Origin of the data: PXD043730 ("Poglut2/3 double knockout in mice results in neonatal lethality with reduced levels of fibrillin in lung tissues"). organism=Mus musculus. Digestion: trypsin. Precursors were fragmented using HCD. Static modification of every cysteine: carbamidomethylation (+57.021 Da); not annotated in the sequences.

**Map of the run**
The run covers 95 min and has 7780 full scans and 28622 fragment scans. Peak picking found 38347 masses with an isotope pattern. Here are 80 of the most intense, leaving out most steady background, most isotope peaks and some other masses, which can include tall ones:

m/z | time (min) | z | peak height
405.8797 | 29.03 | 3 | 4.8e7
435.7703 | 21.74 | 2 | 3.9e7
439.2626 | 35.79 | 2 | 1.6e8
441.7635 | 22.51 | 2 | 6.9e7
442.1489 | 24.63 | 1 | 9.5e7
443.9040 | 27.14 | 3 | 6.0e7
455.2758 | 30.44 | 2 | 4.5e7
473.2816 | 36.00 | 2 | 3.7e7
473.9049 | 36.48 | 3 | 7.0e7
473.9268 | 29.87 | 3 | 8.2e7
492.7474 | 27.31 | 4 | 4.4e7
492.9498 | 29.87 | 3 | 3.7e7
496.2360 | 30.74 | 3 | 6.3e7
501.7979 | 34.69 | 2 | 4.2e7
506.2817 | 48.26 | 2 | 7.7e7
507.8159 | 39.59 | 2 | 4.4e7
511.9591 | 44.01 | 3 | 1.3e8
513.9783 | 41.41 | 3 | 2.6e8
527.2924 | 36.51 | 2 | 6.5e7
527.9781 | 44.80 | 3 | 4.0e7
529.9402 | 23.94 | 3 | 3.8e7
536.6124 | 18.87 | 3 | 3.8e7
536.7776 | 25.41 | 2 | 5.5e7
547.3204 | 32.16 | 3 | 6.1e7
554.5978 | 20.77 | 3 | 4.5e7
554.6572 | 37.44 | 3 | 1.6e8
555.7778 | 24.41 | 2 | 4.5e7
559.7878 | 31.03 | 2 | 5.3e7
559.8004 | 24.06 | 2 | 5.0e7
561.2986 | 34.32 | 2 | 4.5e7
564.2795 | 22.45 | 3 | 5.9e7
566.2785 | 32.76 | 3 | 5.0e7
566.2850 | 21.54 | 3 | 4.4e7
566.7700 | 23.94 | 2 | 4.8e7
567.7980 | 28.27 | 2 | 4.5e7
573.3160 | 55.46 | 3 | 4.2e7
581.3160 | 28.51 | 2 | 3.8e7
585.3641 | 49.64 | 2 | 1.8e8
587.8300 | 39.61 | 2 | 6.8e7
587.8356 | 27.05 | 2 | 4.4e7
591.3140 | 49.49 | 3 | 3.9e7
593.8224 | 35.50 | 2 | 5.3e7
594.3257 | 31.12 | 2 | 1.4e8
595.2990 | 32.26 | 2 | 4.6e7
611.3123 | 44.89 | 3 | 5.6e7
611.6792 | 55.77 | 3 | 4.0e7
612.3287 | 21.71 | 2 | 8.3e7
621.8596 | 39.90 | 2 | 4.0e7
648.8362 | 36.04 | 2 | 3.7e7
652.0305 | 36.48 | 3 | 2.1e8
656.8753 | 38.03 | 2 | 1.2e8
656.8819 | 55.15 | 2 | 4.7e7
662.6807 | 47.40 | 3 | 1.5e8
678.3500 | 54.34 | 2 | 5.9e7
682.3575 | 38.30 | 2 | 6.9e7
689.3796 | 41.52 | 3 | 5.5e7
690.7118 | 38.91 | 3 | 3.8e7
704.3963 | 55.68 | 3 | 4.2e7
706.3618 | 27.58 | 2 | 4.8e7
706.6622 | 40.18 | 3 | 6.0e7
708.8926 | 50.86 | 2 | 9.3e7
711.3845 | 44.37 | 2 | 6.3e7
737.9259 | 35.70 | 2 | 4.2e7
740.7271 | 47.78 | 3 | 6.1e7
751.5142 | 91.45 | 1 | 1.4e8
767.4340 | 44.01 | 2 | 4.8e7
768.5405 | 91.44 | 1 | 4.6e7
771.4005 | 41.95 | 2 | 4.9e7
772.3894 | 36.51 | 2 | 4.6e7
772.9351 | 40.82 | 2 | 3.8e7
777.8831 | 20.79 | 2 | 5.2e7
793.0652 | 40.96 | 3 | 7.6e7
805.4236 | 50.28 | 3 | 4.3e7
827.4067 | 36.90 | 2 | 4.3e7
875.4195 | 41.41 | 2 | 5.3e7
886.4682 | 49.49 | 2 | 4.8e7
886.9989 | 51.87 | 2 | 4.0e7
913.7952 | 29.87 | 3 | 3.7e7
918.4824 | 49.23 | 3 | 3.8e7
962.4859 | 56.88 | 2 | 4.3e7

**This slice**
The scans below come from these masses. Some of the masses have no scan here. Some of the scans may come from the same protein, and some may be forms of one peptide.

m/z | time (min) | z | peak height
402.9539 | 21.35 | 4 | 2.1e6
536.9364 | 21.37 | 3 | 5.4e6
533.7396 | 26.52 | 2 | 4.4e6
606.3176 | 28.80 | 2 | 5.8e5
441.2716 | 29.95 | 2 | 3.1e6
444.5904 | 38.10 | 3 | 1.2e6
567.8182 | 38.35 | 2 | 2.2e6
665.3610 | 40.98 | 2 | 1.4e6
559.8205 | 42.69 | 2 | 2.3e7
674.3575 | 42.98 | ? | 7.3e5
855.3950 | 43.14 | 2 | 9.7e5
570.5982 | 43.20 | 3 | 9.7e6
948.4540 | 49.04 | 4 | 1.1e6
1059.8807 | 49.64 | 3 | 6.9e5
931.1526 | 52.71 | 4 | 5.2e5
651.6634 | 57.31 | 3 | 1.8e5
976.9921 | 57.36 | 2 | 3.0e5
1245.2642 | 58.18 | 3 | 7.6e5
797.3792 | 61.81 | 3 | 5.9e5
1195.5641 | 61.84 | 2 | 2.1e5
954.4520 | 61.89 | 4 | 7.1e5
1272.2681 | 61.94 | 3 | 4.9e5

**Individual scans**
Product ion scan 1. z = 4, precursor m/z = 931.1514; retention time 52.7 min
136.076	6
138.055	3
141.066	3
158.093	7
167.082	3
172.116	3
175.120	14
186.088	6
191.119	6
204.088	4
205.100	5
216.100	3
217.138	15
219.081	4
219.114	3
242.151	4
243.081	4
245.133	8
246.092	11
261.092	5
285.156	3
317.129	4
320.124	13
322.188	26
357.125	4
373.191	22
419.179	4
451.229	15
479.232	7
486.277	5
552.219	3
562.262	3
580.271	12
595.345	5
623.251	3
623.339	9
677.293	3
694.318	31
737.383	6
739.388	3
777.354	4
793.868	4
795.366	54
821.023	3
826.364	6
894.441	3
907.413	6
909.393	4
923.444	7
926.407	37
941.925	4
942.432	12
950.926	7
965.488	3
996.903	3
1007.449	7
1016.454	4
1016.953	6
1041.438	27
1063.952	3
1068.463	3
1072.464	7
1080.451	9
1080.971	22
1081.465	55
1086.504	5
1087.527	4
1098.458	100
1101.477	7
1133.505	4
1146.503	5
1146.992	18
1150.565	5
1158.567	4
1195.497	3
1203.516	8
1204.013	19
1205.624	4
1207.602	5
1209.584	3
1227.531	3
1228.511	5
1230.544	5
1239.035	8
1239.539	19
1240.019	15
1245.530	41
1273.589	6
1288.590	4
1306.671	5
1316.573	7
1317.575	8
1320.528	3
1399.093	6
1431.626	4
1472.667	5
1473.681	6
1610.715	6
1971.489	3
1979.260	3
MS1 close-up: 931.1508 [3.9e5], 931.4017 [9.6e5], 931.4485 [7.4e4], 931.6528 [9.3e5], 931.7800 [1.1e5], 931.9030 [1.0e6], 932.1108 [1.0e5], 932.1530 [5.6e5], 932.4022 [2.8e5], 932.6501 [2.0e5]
Proposed sequence: MIQLHNGEYSNGQHGFSMEMNAFGDMTNEEFR
Probability: 0.99
Protein: Procathepsin L (Ctsl, P06797)
Assignments:
- 136.08: imm Y
- 158.09: y(1)-NH3+
- 175.12: y(1)+
- 186.09: internal GQ
- 191.12: internal AF-CO
- 205.10: internal GF
- 216.10: internal TN
- 217.14: a(2)+
- 219.08: internal SM
- 219.11: internal AF
- 242.15: internal IQ
- 243.08: internal ME-H2O
- 245.13: b(2)+
- 246.09: internal MN
- 261.09: internal ME
- 317.13: internal MNA
- 320.12: internal FGD
- 322.19: y(2)+
- 373.19: b(3)+
- 451.23: y(3)+
- 486.28: b(4)+
- 562.26: y(4)-H2O+
- 580.27: y(4)+
- 595.35: a(5)+
- 623.34: b(5)+
- 677.29: y(5)-NH3+
- 694.32: y(5)+
- 737.38: b(6)+
- 777.35: y(6)-H2O+
- 795.37: y(6)+
- 826.36: b(22)+++
- 907.41: b(16)++
- 909.39: y(7)-NH3+
- 923.44: b(8)+
- 926.41: y(7)+
- 941.93: b(17)-H2O++
- 950.93: b(17)++
- 1007.45: b(18)-H2O++
- 1016.45: b(18)++
- 1016.95: b(18)++ isotope
- 1041.44: y(8)+
- 1072.46: b(19)-NH3++
- 1080.45: y(9)-H2O+
- 1080.97: b(19)++
- 1081.47: b(19)++ isotope
- 1086.50: b(9)+
- 1098.46: y(9)+
- 1146.50: b(20)++
- 1203.52: b(21)++
- 1204.01: b(21)++ isotope
- 1227.53: y(10)-H2O+
- 1228.51: y(10)-NH3+
- 1239.04: b(22)++
- 1239.54: b(22)++ isotope
- 1245.53: y(10)+
- 1316.57: y(11)+
- 1317.58: y(11)+ isotope
- 1472.67: b(13)+
- 1473.68: b(13)+ isotope

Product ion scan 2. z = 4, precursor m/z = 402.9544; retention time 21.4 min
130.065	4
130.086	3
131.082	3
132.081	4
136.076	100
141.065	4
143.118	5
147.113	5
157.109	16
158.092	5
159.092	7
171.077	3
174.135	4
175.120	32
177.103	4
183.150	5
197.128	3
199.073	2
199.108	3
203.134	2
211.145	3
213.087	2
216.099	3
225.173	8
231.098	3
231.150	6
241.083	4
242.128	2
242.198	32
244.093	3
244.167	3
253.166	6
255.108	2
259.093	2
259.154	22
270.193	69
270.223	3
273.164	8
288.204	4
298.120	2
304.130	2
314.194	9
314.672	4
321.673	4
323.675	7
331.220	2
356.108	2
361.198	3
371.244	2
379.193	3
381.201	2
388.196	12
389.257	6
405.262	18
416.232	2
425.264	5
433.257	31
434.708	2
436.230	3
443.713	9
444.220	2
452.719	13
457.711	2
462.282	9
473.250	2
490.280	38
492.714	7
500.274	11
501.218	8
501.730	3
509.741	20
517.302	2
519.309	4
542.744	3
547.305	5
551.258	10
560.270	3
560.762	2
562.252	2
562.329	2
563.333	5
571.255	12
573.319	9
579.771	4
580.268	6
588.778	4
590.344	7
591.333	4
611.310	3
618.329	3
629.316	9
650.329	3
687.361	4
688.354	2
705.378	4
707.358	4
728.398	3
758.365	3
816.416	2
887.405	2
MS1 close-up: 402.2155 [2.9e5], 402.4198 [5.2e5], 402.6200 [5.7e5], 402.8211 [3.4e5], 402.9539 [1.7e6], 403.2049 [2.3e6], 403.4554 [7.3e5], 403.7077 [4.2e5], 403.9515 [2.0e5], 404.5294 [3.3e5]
Proposed sequence: RLYGTNEEEWRR
Probability: 0.99
Protein: Procathepsin L (Ctsl, P06797)
Assignments:
- 136.08: imm Y
- 157.11: y(1)-H2O+
- 158.09: y(1)-NH3+
- 159.09: imm W
- 175.12: y(1)+
- 216.10: internal TN
- 231.10: internal EE-CO
- 241.08: internal EE-H2O
- 242.20: a(2)+
- 244.09: internal NE
- 253.17: b(2)-NH3+
- 259.09: internal EE
- 259.15: y(3)++
- 270.19: b(2)+
- 314.19: y(2)-NH3+
- 314.67: y(4)-H2O++
- 323.68: y(4)++
- 331.22: y(2)+
- 379.19: y(5)-H2O++
- 388.20: y(5)++
- 405.26: a(3)+
- 416.23: b(3)-NH3+
- 433.26: b(3)+
- 443.71: y(6)-H2O++
- 452.72: y(6)++
- 462.28: a(4)+
- 473.25: b(4)-NH3+
- 490.28: b(4)+
- 500.27: y(3)-NH3+
- 509.74: y(7)++
- 517.30: y(3)+
- 551.26: y(8)-H2O++
- 560.27: y(8)++
- 563.33: a(5)+
- 573.32: b(5)-H2O+
- 579.77: y(9)-H2O++
- 580.27: y(9)-NH3++
- 588.78: y(9)++
- 591.33: b(5)+
- 629.32: y(4)-NH3+
- 687.36: b(6)-H2O+
- 705.38: b(6)+
- 758.37: y(5)-NH3+
- 887.41: y(6)-NH3+

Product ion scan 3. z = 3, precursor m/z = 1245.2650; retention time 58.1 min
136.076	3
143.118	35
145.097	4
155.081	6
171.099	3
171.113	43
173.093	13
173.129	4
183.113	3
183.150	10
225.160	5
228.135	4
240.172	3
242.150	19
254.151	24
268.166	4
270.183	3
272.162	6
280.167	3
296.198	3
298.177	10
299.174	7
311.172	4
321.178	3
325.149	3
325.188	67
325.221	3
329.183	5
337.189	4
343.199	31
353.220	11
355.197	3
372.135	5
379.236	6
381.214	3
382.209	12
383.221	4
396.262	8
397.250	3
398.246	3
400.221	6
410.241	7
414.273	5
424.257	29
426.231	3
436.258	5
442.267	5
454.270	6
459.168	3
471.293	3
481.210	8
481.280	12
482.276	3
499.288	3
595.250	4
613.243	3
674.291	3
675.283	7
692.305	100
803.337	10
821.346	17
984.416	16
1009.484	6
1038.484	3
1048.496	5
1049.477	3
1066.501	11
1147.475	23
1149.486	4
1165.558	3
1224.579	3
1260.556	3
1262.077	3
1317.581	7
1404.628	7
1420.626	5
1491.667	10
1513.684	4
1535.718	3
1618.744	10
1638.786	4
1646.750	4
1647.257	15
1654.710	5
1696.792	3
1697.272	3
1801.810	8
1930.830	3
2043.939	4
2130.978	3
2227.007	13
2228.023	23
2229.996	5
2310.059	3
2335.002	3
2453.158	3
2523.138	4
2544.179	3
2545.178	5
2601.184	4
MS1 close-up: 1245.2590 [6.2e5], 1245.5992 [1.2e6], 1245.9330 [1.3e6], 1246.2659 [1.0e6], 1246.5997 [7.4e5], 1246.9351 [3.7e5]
Proposed sequence: AVATVGPISVAMDASHPSLQFYSSGIYYEPNCSSK
Probability: 0.99
Protein: Procathepsin L (Ctsl, P06797)
Assignments:
- 136.08: imm Y
- 143.12: a(2)+
- 145.10: internal AT-CO
- 155.08: internal GP
- 171.11: b(2)+
- 173.09: internal AT
- 242.15: b(3)+
- 254.15: internal VGP
- 268.17: internal GPI
- 272.16: internal VAT
- 280.17: internal PIS-H2O
- 298.18: internal PIS
- 311.17: internal SLQ-H2O
- 321.18: y(3)+
- 325.19: b(4)-H2O+
- 329.18: internal SLQ
- 343.20: b(4)+
- 355.20: internal TVGP
- 372.14: internal PNC
- 414.27: a(5)+
- 424.26: b(5)-H2O+
- 442.27: b(5)+
- 459.17: internal PNCS
- 471.29: a(6)+
- 481.21: y(4)+
- 481.28: b(6)-H2O+
- 499.29: b(6)+
- 595.25: y(5)+
- 674.29: y(6)-H2O+
- 675.28: y(6)-NH3+
- 692.31: y(6)+
- 803.34: y(7)-H2O+
- 821.35: y(7)+
- 984.42: y(8)+
- 1147.48: y(9)+
- 1260.56: y(10)+
- 1317.58: y(11)+
- 1646.75: y(30)++
- 1647.26: y(30)++ isotope
- 1654.71: y(14)+
- 2227.01: y(19)+
- 2228.02: y(19)+ isotope

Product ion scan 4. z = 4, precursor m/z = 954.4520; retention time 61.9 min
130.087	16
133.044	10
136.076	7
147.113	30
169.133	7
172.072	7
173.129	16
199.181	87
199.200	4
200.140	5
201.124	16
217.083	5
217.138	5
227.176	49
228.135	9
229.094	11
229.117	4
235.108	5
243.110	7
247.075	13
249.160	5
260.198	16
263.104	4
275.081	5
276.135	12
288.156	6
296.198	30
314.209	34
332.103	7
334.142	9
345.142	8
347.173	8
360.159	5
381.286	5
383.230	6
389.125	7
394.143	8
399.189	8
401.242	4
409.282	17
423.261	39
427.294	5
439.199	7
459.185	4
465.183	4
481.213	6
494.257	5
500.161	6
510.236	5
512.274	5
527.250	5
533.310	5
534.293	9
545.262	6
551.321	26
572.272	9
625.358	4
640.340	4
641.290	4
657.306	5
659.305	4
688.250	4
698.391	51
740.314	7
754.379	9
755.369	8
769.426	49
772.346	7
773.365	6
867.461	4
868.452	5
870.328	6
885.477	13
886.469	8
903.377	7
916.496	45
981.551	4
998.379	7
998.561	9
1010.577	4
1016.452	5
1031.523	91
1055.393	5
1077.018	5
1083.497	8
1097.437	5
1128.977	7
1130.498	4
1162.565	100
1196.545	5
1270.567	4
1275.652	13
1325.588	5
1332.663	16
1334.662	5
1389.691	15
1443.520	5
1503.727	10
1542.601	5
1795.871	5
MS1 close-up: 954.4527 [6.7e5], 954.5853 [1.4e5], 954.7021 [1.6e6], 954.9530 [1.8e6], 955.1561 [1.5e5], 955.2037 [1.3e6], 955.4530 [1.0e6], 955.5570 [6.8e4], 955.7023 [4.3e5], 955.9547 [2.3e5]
Proposed sequence: LISLSEQNLVDCSHAQGNQGCNGGLMDFAFQYIK
Probability: 0.99
Protein: Procathepsin L (Ctsl, P06797)
Assignments:
- 130.09: y(1)-NH3+
- 133.04: imm C(cam)
- 136.08: imm Y
- 147.11: y(1)+
- 172.07: internal GN
- 173.13: internal IS-CO
- 199.18: a(2)+
- 200.14: internal NL-CO
- 201.12: internal IS
- 217.08: internal SE
- 227.18: b(2)+
- 228.14: internal NL
- 229.09: internal NGG
- 235.11: internal DF-CO
- 243.11: internal QN
- 247.08: internal MD
- 260.20: y(2)+
- 263.10: internal DF
- 275.08: internal CN
- 276.14: internal FQ
- 288.16: internal SLS
- 296.20: b(3)-H2O+
- 314.21: b(3)+
- 332.10: internal GCN
- 334.14: internal DFA
- 345.14: internal SEQ
- 347.17: internal AFQ
- 360.16: internal LMD
- 389.13: internal GCNG
- 394.14: internal MDF
- 401.24: internal ISLS
- 409.28: b(4)-H2O+
- 423.26: y(3)+
- 427.29: b(4)+
- 439.20: internal FQY
- 459.19: internal SEQN
- 465.18: internal MDFA
- 481.21: internal DFAF
- 500.16: internal DCSH
- 510.24: internal AFQY
- 533.31: y(4)-H2O+
- 534.29: y(4)-NH3+
- 551.32: y(4)+
- 625.36: b(6)-H2O+
- 698.39: y(5)+
- 769.43: y(6)+
- 867.46: b(8)-H2O+
- 868.45: b(8)-NH3+
- 885.48: b(8)+
- 916.50: y(7)+
- 998.56: b(9)+
- 1031.52: y(8)+
- 1162.57: y(9)+
- 1270.57: b(24)++
- 1275.65: y(10)+
- 1332.66: y(11)+
- 1389.69: y(12)+
- 1503.73: y(13)+
- 1795.87: b(16)+

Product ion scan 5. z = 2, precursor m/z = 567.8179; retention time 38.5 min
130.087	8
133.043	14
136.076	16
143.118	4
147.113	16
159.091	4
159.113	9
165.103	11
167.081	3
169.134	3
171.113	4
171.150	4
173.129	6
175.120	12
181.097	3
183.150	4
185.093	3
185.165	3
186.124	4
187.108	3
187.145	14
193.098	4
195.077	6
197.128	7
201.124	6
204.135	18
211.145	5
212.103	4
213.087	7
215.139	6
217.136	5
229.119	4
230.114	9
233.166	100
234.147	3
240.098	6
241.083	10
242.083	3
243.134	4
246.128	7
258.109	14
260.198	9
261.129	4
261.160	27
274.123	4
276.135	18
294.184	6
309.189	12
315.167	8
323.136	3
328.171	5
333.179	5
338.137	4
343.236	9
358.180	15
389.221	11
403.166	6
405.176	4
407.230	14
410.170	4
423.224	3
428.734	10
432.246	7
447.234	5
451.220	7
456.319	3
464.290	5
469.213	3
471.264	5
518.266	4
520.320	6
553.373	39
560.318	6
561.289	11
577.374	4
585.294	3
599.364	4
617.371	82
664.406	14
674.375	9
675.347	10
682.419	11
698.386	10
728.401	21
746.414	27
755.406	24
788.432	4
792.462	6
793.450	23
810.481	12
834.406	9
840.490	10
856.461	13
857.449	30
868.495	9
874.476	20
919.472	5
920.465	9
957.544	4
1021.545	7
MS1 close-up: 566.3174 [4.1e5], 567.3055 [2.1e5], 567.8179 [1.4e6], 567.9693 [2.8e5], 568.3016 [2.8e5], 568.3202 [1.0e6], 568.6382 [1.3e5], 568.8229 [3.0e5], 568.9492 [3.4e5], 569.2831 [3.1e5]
Proposed sequence: LFQEPLM(ox)LK
Probability: 0.99
Protein: Procathepsin L (Ctsl, P06797)
Assignments:
- 130.09: y(1)-NH3+
- 147.11: y(1)+
- 183.15: internal PL-CO
- 211.15: internal PL
- 230.11: internal QE-CO
- 233.17: a(2)+
- 240.10: internal QE-H2O
- 258.11: internal QE
- 260.20: y(2)+
- 261.13: internal LM(ox)
- 261.16: b(2)+
- 276.14: internal FQ
- 309.19: y(5)++
- 343.24: y(3)-CH4SO+
- 358.18: internal PLM(ox)
- 389.22: b(3)+
- 405.18: internal FQE
- 407.23: y(3)+
- 428.73: y(7)-H2O++
- 456.32: y(4)-CH4SO+
- 471.26: internal PLM(ox)L
- 518.27: b(4)+
- 520.32: y(4)+
- 553.37: y(5)-CH4SO+
- 617.37: y(5)+
- 682.42: y(6)-CH4SO+
- 728.40: b(6)+
- 746.41: y(6)+
- 856.46: y(7)-H2O+
- 857.45: y(7)-NH3+
- 874.48: y(7)+
- 957.54: y(8)-CH4SO+
- 1021.55: y(8)+

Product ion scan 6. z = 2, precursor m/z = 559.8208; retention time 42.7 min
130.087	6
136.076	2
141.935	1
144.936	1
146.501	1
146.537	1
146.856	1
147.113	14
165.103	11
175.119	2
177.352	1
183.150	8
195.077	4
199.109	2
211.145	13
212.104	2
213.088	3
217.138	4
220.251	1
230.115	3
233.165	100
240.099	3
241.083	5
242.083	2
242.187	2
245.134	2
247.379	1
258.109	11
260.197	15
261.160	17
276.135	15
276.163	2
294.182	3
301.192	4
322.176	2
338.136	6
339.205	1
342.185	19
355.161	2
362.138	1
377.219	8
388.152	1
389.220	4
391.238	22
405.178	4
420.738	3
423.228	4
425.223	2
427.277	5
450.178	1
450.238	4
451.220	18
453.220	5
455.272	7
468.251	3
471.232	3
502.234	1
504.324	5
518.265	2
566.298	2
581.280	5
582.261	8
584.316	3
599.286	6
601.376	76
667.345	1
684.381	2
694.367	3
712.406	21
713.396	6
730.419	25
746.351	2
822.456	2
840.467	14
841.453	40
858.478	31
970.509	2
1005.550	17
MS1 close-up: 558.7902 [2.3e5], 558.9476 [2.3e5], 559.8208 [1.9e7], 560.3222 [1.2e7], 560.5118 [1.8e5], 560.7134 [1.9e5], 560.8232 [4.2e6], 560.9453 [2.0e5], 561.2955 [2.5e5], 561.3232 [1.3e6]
Relative to scan 5, this peptide measures about 15.99 Da lighter. Recurring here: that scan's b(2)+, b(3)+, b(4)+, y(1)+ and y(2)+. Moved by the same mass, divided by the ion's charge: that scan's y(3)+ to 391.24, y(4)+ to 504.32, y(5)+ to 601.38, y(5)++ to 301.19, y(6)+ to 730.42.
Proposed sequence: LFQEPLMLK
Probability: 0.99
Protein: Procathepsin L (Ctsl, P06797)
Assignments:
- 130.09: y(1)-NH3+
- 147.11: y(1)+
- 183.15: internal PL-CO
- 211.15: internal PL
- 217.14: internal LM-CO
- 230.12: internal QE-CO
- 233.17: a(2)+
- 240.10: internal QE-H2O
- 242.19: y(2)-H2O+
- 245.13: internal LM
- 258.11: internal QE
- 260.20: y(2)+
- 261.16: b(2)+
- 276.14: internal FQ
- 301.19: y(5)++
- 342.19: internal PLM
- 355.16: internal QEP
- 389.22: b(3)+
- 391.24: y(3)+
- 405.18: internal FQE
- 420.74: y(7)-H2O++
- 455.27: internal PLML
- 468.25: internal QEPL
- 471.23: internal EPLM
- 502.23: internal FQEP
- 504.32: y(4)+
- 518.27: b(4)+
- 601.38: y(5)+
- 712.41: y(6)-H2O+
- 713.40: y(6)-NH3+
- 730.42: y(6)+
- 840.47: y(7)-H2O+
- 841.45: y(7)-NH3+
- 858.48: y(7)+
- 1005.55: y(8)+

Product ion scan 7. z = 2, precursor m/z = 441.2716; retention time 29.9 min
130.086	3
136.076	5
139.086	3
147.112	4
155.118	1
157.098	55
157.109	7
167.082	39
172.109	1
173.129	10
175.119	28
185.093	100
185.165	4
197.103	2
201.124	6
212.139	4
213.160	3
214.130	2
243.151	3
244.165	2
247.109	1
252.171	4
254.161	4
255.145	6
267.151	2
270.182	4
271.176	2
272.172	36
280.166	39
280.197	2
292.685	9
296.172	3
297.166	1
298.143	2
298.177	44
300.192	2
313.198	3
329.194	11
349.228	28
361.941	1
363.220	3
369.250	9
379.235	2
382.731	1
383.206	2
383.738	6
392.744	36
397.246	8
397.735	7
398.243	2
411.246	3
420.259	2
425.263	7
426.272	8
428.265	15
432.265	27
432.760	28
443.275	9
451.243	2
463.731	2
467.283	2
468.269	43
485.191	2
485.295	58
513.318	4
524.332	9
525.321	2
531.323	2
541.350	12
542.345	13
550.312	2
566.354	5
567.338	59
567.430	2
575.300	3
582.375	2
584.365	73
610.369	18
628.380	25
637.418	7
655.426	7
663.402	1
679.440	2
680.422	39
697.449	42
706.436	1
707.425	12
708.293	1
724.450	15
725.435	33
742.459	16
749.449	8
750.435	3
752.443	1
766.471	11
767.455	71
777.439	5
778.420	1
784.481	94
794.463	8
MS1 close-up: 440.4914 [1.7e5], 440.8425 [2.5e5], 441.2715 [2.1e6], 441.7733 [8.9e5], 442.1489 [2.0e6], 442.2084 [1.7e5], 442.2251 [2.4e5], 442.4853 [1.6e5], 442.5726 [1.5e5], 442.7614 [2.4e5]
Proposed sequence: unknown

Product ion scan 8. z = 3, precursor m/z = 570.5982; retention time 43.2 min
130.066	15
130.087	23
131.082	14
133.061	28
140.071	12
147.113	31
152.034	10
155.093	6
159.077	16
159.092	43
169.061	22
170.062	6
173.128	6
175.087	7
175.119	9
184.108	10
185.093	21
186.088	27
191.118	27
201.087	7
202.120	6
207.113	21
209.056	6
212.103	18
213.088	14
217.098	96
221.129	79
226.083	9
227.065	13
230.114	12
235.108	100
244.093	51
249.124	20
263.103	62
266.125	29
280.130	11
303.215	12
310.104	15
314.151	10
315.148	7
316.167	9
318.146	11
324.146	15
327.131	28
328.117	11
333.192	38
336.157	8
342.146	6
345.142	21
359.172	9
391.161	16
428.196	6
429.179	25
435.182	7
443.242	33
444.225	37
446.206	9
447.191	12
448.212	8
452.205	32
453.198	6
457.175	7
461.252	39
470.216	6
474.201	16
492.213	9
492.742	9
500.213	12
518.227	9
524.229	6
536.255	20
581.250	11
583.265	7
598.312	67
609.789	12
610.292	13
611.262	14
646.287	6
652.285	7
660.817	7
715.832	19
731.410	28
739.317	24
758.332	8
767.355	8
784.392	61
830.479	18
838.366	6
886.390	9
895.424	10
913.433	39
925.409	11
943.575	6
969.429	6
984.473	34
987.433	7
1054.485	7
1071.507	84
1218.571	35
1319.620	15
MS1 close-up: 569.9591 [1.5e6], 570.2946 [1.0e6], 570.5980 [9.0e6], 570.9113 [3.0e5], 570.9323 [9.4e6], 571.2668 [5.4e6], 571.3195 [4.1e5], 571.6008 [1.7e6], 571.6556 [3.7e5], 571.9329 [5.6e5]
Proposed sequence: FDQTFSAEWHQWK
Probability: 0.99
Protein: Procathepsin L (Ctsl, P06797)
Assignments:
- 130.09: y(1)-NH3+
- 131.08: internal SA-CO
- 147.11: y(1)+
- 159.08: internal SA
- 159.09: imm W
- 201.09: internal AE
- 202.12: internal QT-CO
- 212.10: internal QT-H2O
- 221.13: internal TF-CO
- 230.11: internal QT
- 235.11: a(2)+
- 244.09: internal DQ
- 249.12: internal TF
- 263.10: b(2)+
- 266.13: internal HQ
- 315.15: internal QW
- 316.17: y(2)-NH3+
- 318.15: internal TFS-H2O
- 324.15: internal WH
- 327.13: internal DQT-H2O
- 333.19: y(2)+
- 336.16: internal TFS
- 345.14: internal DQT
- 391.16: b(3)+
- 443.24: y(3)-H2O+
- 444.23: y(3)-NH3+
- 448.21: y(6)-H2O++
- 452.21: internal WHQ
- 461.25: y(3)+
- 474.20: b(4)-H2O+
- 492.21: b(4)+
- 492.74: y(7)++
- 524.23: internal AEWH
- 536.26: y(8)++
- 581.25: internal EWHQ
- 598.31: y(4)+
- 609.79: y(9)++
- 610.29: y(9)++ isotope
- 715.83: y(11)-NH3++
- 784.39: y(5)+
- 895.42: y(6)-H2O+
- 913.43: y(6)+
- 984.47: y(7)+
- 1054.49: y(8)-NH3+
- 1071.51: y(8)+
- 1218.57: y(9)+
- 1319.62: y(10)+

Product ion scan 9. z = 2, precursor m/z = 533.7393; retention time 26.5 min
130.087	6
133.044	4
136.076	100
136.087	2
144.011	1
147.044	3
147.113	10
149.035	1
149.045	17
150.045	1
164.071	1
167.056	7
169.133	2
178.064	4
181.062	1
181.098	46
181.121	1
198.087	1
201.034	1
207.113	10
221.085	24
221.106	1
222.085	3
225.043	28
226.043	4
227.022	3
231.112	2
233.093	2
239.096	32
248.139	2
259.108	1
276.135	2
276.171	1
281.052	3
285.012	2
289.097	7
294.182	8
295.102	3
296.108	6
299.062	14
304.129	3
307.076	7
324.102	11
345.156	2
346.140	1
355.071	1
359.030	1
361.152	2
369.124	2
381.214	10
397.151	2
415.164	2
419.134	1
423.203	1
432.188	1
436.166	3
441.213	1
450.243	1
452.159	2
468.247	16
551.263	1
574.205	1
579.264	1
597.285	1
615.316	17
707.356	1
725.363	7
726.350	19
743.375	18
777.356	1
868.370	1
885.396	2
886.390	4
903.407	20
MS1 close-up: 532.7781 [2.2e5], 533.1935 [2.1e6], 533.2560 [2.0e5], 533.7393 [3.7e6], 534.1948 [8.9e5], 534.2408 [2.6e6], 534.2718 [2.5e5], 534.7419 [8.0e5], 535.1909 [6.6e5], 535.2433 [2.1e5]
Proposed sequence: YCQFSSFK
Probability: 0.99
Protein: Dickkopf-related protein 3 (Dkk3, Q9QUN9)
Assignments:
- 130.09: y(1)-NH3+
- 133.04: imm C(cam)
- 136.08: imm Y
- 147.11: y(1)+
- 248.14: internal QF-CO
- 276.14: internal QF
- 276.17: y(2)-H2O+
- 289.10: internal CQ
- 294.18: y(2)+
- 296.11: a(2)+
- 324.10: b(2)+
- 381.21: y(3)+
- 436.17: internal CQF
- 452.16: b(3)+
- 468.25: y(4)+
- 615.32: y(5)+
- 725.36: y(6)-H2O+
- 726.35: y(6)-NH3+
- 743.38: y(6)+
- 885.40: y(7)-H2O+
- 903.41: y(7)+

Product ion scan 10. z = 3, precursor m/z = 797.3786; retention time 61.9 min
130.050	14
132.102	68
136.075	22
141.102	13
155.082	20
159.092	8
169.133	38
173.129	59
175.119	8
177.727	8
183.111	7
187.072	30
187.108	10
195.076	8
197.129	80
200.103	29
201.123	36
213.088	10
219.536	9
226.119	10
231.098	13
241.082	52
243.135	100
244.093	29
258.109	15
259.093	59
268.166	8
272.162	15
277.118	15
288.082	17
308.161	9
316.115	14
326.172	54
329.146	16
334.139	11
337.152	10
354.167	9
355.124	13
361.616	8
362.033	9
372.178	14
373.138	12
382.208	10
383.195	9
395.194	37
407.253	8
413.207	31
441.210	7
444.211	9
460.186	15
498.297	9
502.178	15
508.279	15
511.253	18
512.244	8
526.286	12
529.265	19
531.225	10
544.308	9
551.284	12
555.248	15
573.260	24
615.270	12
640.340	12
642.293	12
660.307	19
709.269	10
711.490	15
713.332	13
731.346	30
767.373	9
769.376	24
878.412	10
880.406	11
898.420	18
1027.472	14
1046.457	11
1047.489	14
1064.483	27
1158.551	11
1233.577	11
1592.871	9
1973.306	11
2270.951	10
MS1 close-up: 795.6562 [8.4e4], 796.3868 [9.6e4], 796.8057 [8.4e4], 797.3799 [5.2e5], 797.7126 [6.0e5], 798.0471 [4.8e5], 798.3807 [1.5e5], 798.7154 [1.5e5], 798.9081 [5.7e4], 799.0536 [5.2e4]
Proposed sequence: SLAQEMAFEGPAPVESLGGEEEI
Probability: 0.90
Protein: Dickkopf-related protein 3 (Dkk3, Q9QUN9)
Assignments:
- 132.10: y(1)+
- 173.13: a(2)+
- 183.11: b(2)-H2O+
- 201.12: b(2)+
- 226.12: internal GPA
- 243.14: y(2)-H2O+
- 244.09: internal GGE
- 268.17: internal APV
- 272.16: b(3)+
- 308.16: internal PVE-H2O
- 316.12: internal GEE
- 326.17: internal PVE
- 329.15: internal AQE
- 334.14: internal FEG
- 372.18: y(3)-H2O+
- 373.14: internal GGEE
- 382.21: b(4)-H2O+
- 383.20: b(4)-NH3+
- 413.21: internal PVES
- 460.19: internal AQEM
- 511.25: b(5)-H2O+
- 512.24: b(5)-NH3+
- 526.29: internal PVESL
- 529.27: b(5)+
- 615.27: y(6)-H2O+
- 642.29: b(6)-H2O+
- 660.31: b(6)+
- 713.33: b(7)-H2O+
- 731.35: b(7)+
- 878.41: b(8)+
- 1046.46: b(10)-H2O+
- 1064.48: b(10)+
- 1158.55: y(11)+

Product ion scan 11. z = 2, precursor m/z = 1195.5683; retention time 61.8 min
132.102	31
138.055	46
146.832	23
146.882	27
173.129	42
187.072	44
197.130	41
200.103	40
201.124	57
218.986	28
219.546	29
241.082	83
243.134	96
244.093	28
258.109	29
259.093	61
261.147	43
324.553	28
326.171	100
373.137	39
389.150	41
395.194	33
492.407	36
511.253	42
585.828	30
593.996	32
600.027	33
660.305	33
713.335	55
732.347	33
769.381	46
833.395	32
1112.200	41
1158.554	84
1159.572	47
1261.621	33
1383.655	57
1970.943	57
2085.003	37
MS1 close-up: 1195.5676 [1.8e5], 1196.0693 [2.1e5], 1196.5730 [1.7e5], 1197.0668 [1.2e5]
The same neutral mass as scan 10, at another charge and at about the same time. The peaks in common include scan 10's b(2)+, b(6)+, y(1)+ and y(11)+.
Proposed sequence: SLAQEMAFEGPAPVESLGGEEEI
Probability: 0.90
Protein: Dickkopf-related protein 3 (Dkk3, Q9QUN9)
Assignments:
- 132.10: y(1)+
- 173.13: a(2)+
- 201.12: b(2)+
- 243.13: y(2)-H2O+
- 244.09: internal GGE
- 261.15: y(2)+
- 326.17: internal PVE
- 373.14: internal GGEE
- 389.15: internal QEM
- 511.25: b(5)-H2O+
- 660.31: b(6)+
- 713.34: b(7)-H2O+
- 833.40: y(8)+
- 1158.55: y(11)+
- 1383.66: y(14)+

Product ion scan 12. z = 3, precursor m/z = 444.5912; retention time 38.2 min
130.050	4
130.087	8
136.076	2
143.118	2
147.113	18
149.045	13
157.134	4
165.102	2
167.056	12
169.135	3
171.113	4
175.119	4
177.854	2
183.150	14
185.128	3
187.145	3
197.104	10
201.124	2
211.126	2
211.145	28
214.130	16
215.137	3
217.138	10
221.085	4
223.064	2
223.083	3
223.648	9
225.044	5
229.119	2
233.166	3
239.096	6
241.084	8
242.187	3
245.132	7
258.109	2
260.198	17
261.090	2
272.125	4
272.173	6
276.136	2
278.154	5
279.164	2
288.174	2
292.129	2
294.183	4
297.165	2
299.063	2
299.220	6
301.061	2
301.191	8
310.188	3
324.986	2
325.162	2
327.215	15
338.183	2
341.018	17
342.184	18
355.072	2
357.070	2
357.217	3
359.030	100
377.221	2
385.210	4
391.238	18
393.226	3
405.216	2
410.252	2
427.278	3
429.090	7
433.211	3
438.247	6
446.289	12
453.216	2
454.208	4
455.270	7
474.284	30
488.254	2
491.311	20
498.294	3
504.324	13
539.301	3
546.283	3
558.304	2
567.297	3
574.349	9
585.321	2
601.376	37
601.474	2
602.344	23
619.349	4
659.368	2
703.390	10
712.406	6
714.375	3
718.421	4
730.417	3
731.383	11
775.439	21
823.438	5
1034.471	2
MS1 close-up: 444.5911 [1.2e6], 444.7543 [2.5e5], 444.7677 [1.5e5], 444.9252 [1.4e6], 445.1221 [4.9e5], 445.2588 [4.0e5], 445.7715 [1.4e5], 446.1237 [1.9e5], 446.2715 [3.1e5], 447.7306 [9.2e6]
Compared with scan 6, this peptide measures about 213.12 Da heavier. The peaks in common include that scan's y(1)+, y(2)+, y(3)+, y(4)+, y(5)+, y(5)++ and y(6)+. Moved by the same mass: scan 6's b(2)+ to 474.28 (b(4)+ here), b(3)+ to 602.34 (b(5)+ here), b(4)+ to 731.38 (b(6)+ here).
Proposed sequence: GRLFQEPLMLK
Probability: 0.99
Protein: Procathepsin L (Ctsl, P06797)
Assignments:
- 130.09: y(1)-NH3+
- 147.11: y(1)+
- 197.10: b(2)-NH3+
- 214.13: b(2)+
- 242.19: y(2)-H2O+
- 260.20: y(2)+
- 299.22: a(3)+
- 301.19: y(5)++
- 310.19: b(3)-NH3+
- 327.22: b(3)+
- 342.18: internal PLM
- 391.24: y(3)+
- 446.29: a(4)+
- 455.27: internal PLML
- 474.28: b(4)+
- 504.32: y(4)+
- 574.35: a(5)+
- 585.32: b(5)-NH3+
- 601.38: y(5)+
- 602.34: b(5)+
- 703.39: a(6)+
- 712.41: y(6)-H2O+
- 730.42: y(6)+
- 731.38: b(6)+

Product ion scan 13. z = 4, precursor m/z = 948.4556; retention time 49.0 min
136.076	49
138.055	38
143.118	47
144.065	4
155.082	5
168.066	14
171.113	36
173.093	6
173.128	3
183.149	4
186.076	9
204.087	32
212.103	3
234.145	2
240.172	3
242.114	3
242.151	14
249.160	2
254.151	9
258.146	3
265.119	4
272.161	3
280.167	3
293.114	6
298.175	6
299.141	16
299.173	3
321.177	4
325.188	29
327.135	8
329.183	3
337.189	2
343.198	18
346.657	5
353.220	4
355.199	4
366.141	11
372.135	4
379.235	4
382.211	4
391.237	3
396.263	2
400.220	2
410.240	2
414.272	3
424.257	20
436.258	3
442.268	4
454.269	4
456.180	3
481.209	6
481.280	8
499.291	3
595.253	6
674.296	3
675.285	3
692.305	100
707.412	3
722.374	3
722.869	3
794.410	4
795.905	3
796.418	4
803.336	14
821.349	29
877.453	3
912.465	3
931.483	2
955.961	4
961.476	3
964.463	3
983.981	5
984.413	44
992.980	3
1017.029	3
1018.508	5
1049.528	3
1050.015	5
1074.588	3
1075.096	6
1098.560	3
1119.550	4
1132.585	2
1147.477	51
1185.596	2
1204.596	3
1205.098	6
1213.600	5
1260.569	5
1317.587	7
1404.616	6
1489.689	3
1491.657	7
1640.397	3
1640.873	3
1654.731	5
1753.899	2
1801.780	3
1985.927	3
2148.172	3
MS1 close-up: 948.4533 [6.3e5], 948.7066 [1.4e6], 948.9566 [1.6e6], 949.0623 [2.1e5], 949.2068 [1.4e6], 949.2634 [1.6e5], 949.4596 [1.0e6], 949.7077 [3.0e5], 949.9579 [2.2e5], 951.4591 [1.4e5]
Proposed sequence: no reliable match

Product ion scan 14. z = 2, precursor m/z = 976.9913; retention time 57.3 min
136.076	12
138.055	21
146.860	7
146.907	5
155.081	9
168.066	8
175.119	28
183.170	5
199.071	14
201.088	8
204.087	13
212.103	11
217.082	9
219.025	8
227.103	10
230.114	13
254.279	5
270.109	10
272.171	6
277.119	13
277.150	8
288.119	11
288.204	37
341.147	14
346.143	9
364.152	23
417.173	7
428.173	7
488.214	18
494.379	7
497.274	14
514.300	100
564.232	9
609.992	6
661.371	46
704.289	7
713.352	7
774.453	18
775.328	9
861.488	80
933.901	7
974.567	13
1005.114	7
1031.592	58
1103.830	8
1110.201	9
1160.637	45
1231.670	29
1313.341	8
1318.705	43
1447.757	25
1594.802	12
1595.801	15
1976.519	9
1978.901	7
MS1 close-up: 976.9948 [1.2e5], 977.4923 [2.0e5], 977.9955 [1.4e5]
Proposed sequence: AASEFESAEGISLFPELR
Probability: 0.99
Protein: Calsyntenin-1 (Clstn1, Q9EPL2)
Assignments:
- 175.12: y(1)+
- 199.07: internal SE-H2O
- 201.09: internal AE
- 212.10: b(3)-H2O+
- 217.08: internal SE
- 227.10: internal PE
- 230.11: b(3)+
- 270.11: internal ASE-H2O
- 277.12: internal EF
- 288.12: internal ASE
- 288.20: y(2)+
- 341.15: b(4)-H2O+
- 346.14: internal SEF-H2O
- 364.15: internal SEF
- 488.21: b(5)-H2O+
- 497.27: y(4)-NH3+
- 514.30: y(4)+
- 661.37: y(5)+
- 704.29: b(7)-H2O+
- 774.45: y(6)+
- 775.33: b(8)-H2O+
- 861.49: y(7)+
- 974.57: y(8)+
- 1031.59: y(9)+
- 1160.64: y(10)+
- 1231.67: y(11)+
- 1318.71: y(12)+
- 1447.76: y(13)+
- 1594.80: y(14)+
- 1595.80: y(14)+ isotope

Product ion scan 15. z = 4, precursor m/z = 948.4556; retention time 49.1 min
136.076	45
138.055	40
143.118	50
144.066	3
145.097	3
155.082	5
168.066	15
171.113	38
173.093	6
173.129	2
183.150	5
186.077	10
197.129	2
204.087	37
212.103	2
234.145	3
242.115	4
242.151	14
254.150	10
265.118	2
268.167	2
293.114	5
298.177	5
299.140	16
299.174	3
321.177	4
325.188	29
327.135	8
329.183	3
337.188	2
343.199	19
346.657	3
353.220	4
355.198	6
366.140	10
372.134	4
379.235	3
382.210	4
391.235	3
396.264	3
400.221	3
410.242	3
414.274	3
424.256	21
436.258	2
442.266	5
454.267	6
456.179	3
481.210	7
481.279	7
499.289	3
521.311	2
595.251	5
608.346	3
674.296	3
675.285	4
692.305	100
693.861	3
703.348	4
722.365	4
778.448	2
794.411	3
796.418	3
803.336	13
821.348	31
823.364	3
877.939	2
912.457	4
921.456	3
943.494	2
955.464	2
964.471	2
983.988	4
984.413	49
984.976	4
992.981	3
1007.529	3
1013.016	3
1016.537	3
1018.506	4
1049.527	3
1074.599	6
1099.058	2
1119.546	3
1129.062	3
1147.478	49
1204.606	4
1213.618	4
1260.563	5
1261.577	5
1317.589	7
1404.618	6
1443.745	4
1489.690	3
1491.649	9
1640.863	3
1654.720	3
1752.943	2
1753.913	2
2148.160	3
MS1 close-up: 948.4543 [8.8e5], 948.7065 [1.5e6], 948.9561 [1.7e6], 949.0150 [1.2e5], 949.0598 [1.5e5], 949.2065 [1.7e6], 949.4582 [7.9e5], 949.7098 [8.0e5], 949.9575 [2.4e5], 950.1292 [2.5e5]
Proposed sequence: no confident match

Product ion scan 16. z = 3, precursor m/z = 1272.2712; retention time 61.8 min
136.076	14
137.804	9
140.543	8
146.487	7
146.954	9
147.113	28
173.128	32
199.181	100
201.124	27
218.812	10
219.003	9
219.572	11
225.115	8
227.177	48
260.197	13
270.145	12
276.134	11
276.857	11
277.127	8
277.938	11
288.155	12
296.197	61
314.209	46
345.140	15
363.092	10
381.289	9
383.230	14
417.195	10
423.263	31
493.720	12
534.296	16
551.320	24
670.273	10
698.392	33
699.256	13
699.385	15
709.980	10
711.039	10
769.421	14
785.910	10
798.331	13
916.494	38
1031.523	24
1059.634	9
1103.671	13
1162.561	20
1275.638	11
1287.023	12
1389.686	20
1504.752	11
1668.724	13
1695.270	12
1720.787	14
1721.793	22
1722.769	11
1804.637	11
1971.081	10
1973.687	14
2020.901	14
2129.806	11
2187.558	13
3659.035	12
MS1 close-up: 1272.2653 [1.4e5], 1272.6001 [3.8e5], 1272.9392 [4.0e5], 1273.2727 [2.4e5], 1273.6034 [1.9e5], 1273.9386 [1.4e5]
Same neutral mass as scan 4, at another charge and at about the same time. Recurring here: that scan's y(4)+, y(5)+, y(6)+, y(7)+, y(8)+, y(9)+, y(10)+ and y(12)+.
Proposed sequence: LISLSEQNLVDCSHAQGNQGCNGGLMDFAFQYIK
Probability: 0.90
Protein: Procathepsin L (Ctsl, P06797)
Assignments:
- 136.08: imm Y
- 147.11: y(1)+
- 173.13: internal IS-CO
- 199.18: a(2)+
- 201.12: internal IS
- 227.18: b(2)+
- 260.20: y(2)+
- 270.15: internal SLS-H2O
- 276.13: internal FQ
- 288.16: internal SLS
- 296.20: b(3)-H2O+
- 314.21: b(3)+
- 345.14: internal SEQ
- 423.26: y(3)+
- 534.30: y(4)-NH3+
- 551.32: y(4)+
- 698.39: y(5)+
- 769.42: y(6)+
- 916.49: y(7)+
- 1031.52: y(8)+
- 1162.56: y(9)+
- 1275.64: y(10)+
- 1389.69: y(12)+
- 1720.79: y(15)+
- 1721.79: y(15)+ isotope

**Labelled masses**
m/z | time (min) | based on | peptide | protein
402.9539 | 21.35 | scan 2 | RLYGTNEEEWRR | Ctsl
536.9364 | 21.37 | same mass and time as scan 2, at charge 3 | RLYGTNEEEWRR | Ctsl
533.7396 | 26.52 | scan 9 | YCQFSSFK | Dkk3
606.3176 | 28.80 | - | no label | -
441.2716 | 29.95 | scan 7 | no label | -
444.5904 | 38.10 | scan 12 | GRLFQEPLMLK | Ctsl
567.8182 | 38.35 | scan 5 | LFQEPLM(ox)LK | Ctsl
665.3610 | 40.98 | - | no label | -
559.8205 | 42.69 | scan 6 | LFQEPLMLK | Ctsl
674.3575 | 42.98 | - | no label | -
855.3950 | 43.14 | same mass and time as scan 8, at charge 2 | FDQTFSAEWHQWK | Ctsl
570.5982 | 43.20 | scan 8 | FDQTFSAEWHQWK | Ctsl
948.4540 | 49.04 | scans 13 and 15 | no label | -
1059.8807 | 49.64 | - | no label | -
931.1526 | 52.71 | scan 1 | MIQLHNGEYSNGQHGFSMEMNAFGDMTNEEFR | Ctsl
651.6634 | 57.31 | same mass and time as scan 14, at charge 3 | AASEFESAEGISLFPELR | Clstn1
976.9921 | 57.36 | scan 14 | AASEFESAEGISLFPELR | Clstn1
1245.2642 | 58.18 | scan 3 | AVATVGPISVAMDASHPSLQFYSSGIYYEPNCSSK | Ctsl
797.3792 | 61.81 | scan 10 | SLAQEMAFEGPAPVESLGGEEEI | Dkk3
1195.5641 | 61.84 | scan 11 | SLAQEMAFEGPAPVESLGGEEEI | Dkk3
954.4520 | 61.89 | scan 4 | LISLSEQNLVDCSHAQGNQGCNGGLMDFAFQYIK | Ctsl
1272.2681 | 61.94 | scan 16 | LISLSEQNLVDCSHAQGNQGCNGGLMDFAFQYIK | Ctsl

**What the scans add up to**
- Scans 1, 2, 3, 4, 5, 6, 8, 12 and 16: 7 peptides of Procathepsin L (Ctsl, P06797). These scans cover residues 21-33, 38-49, 58-89, 103-113, 158-191 and 238-272 of its 334 residues.
- Scans 9, 10 and 11: 2 peptides of Dickkopf-related protein 3 (Dkk3, Q9QUN9). These scans cover residues 158-165 and 327-349 of its 349 residues.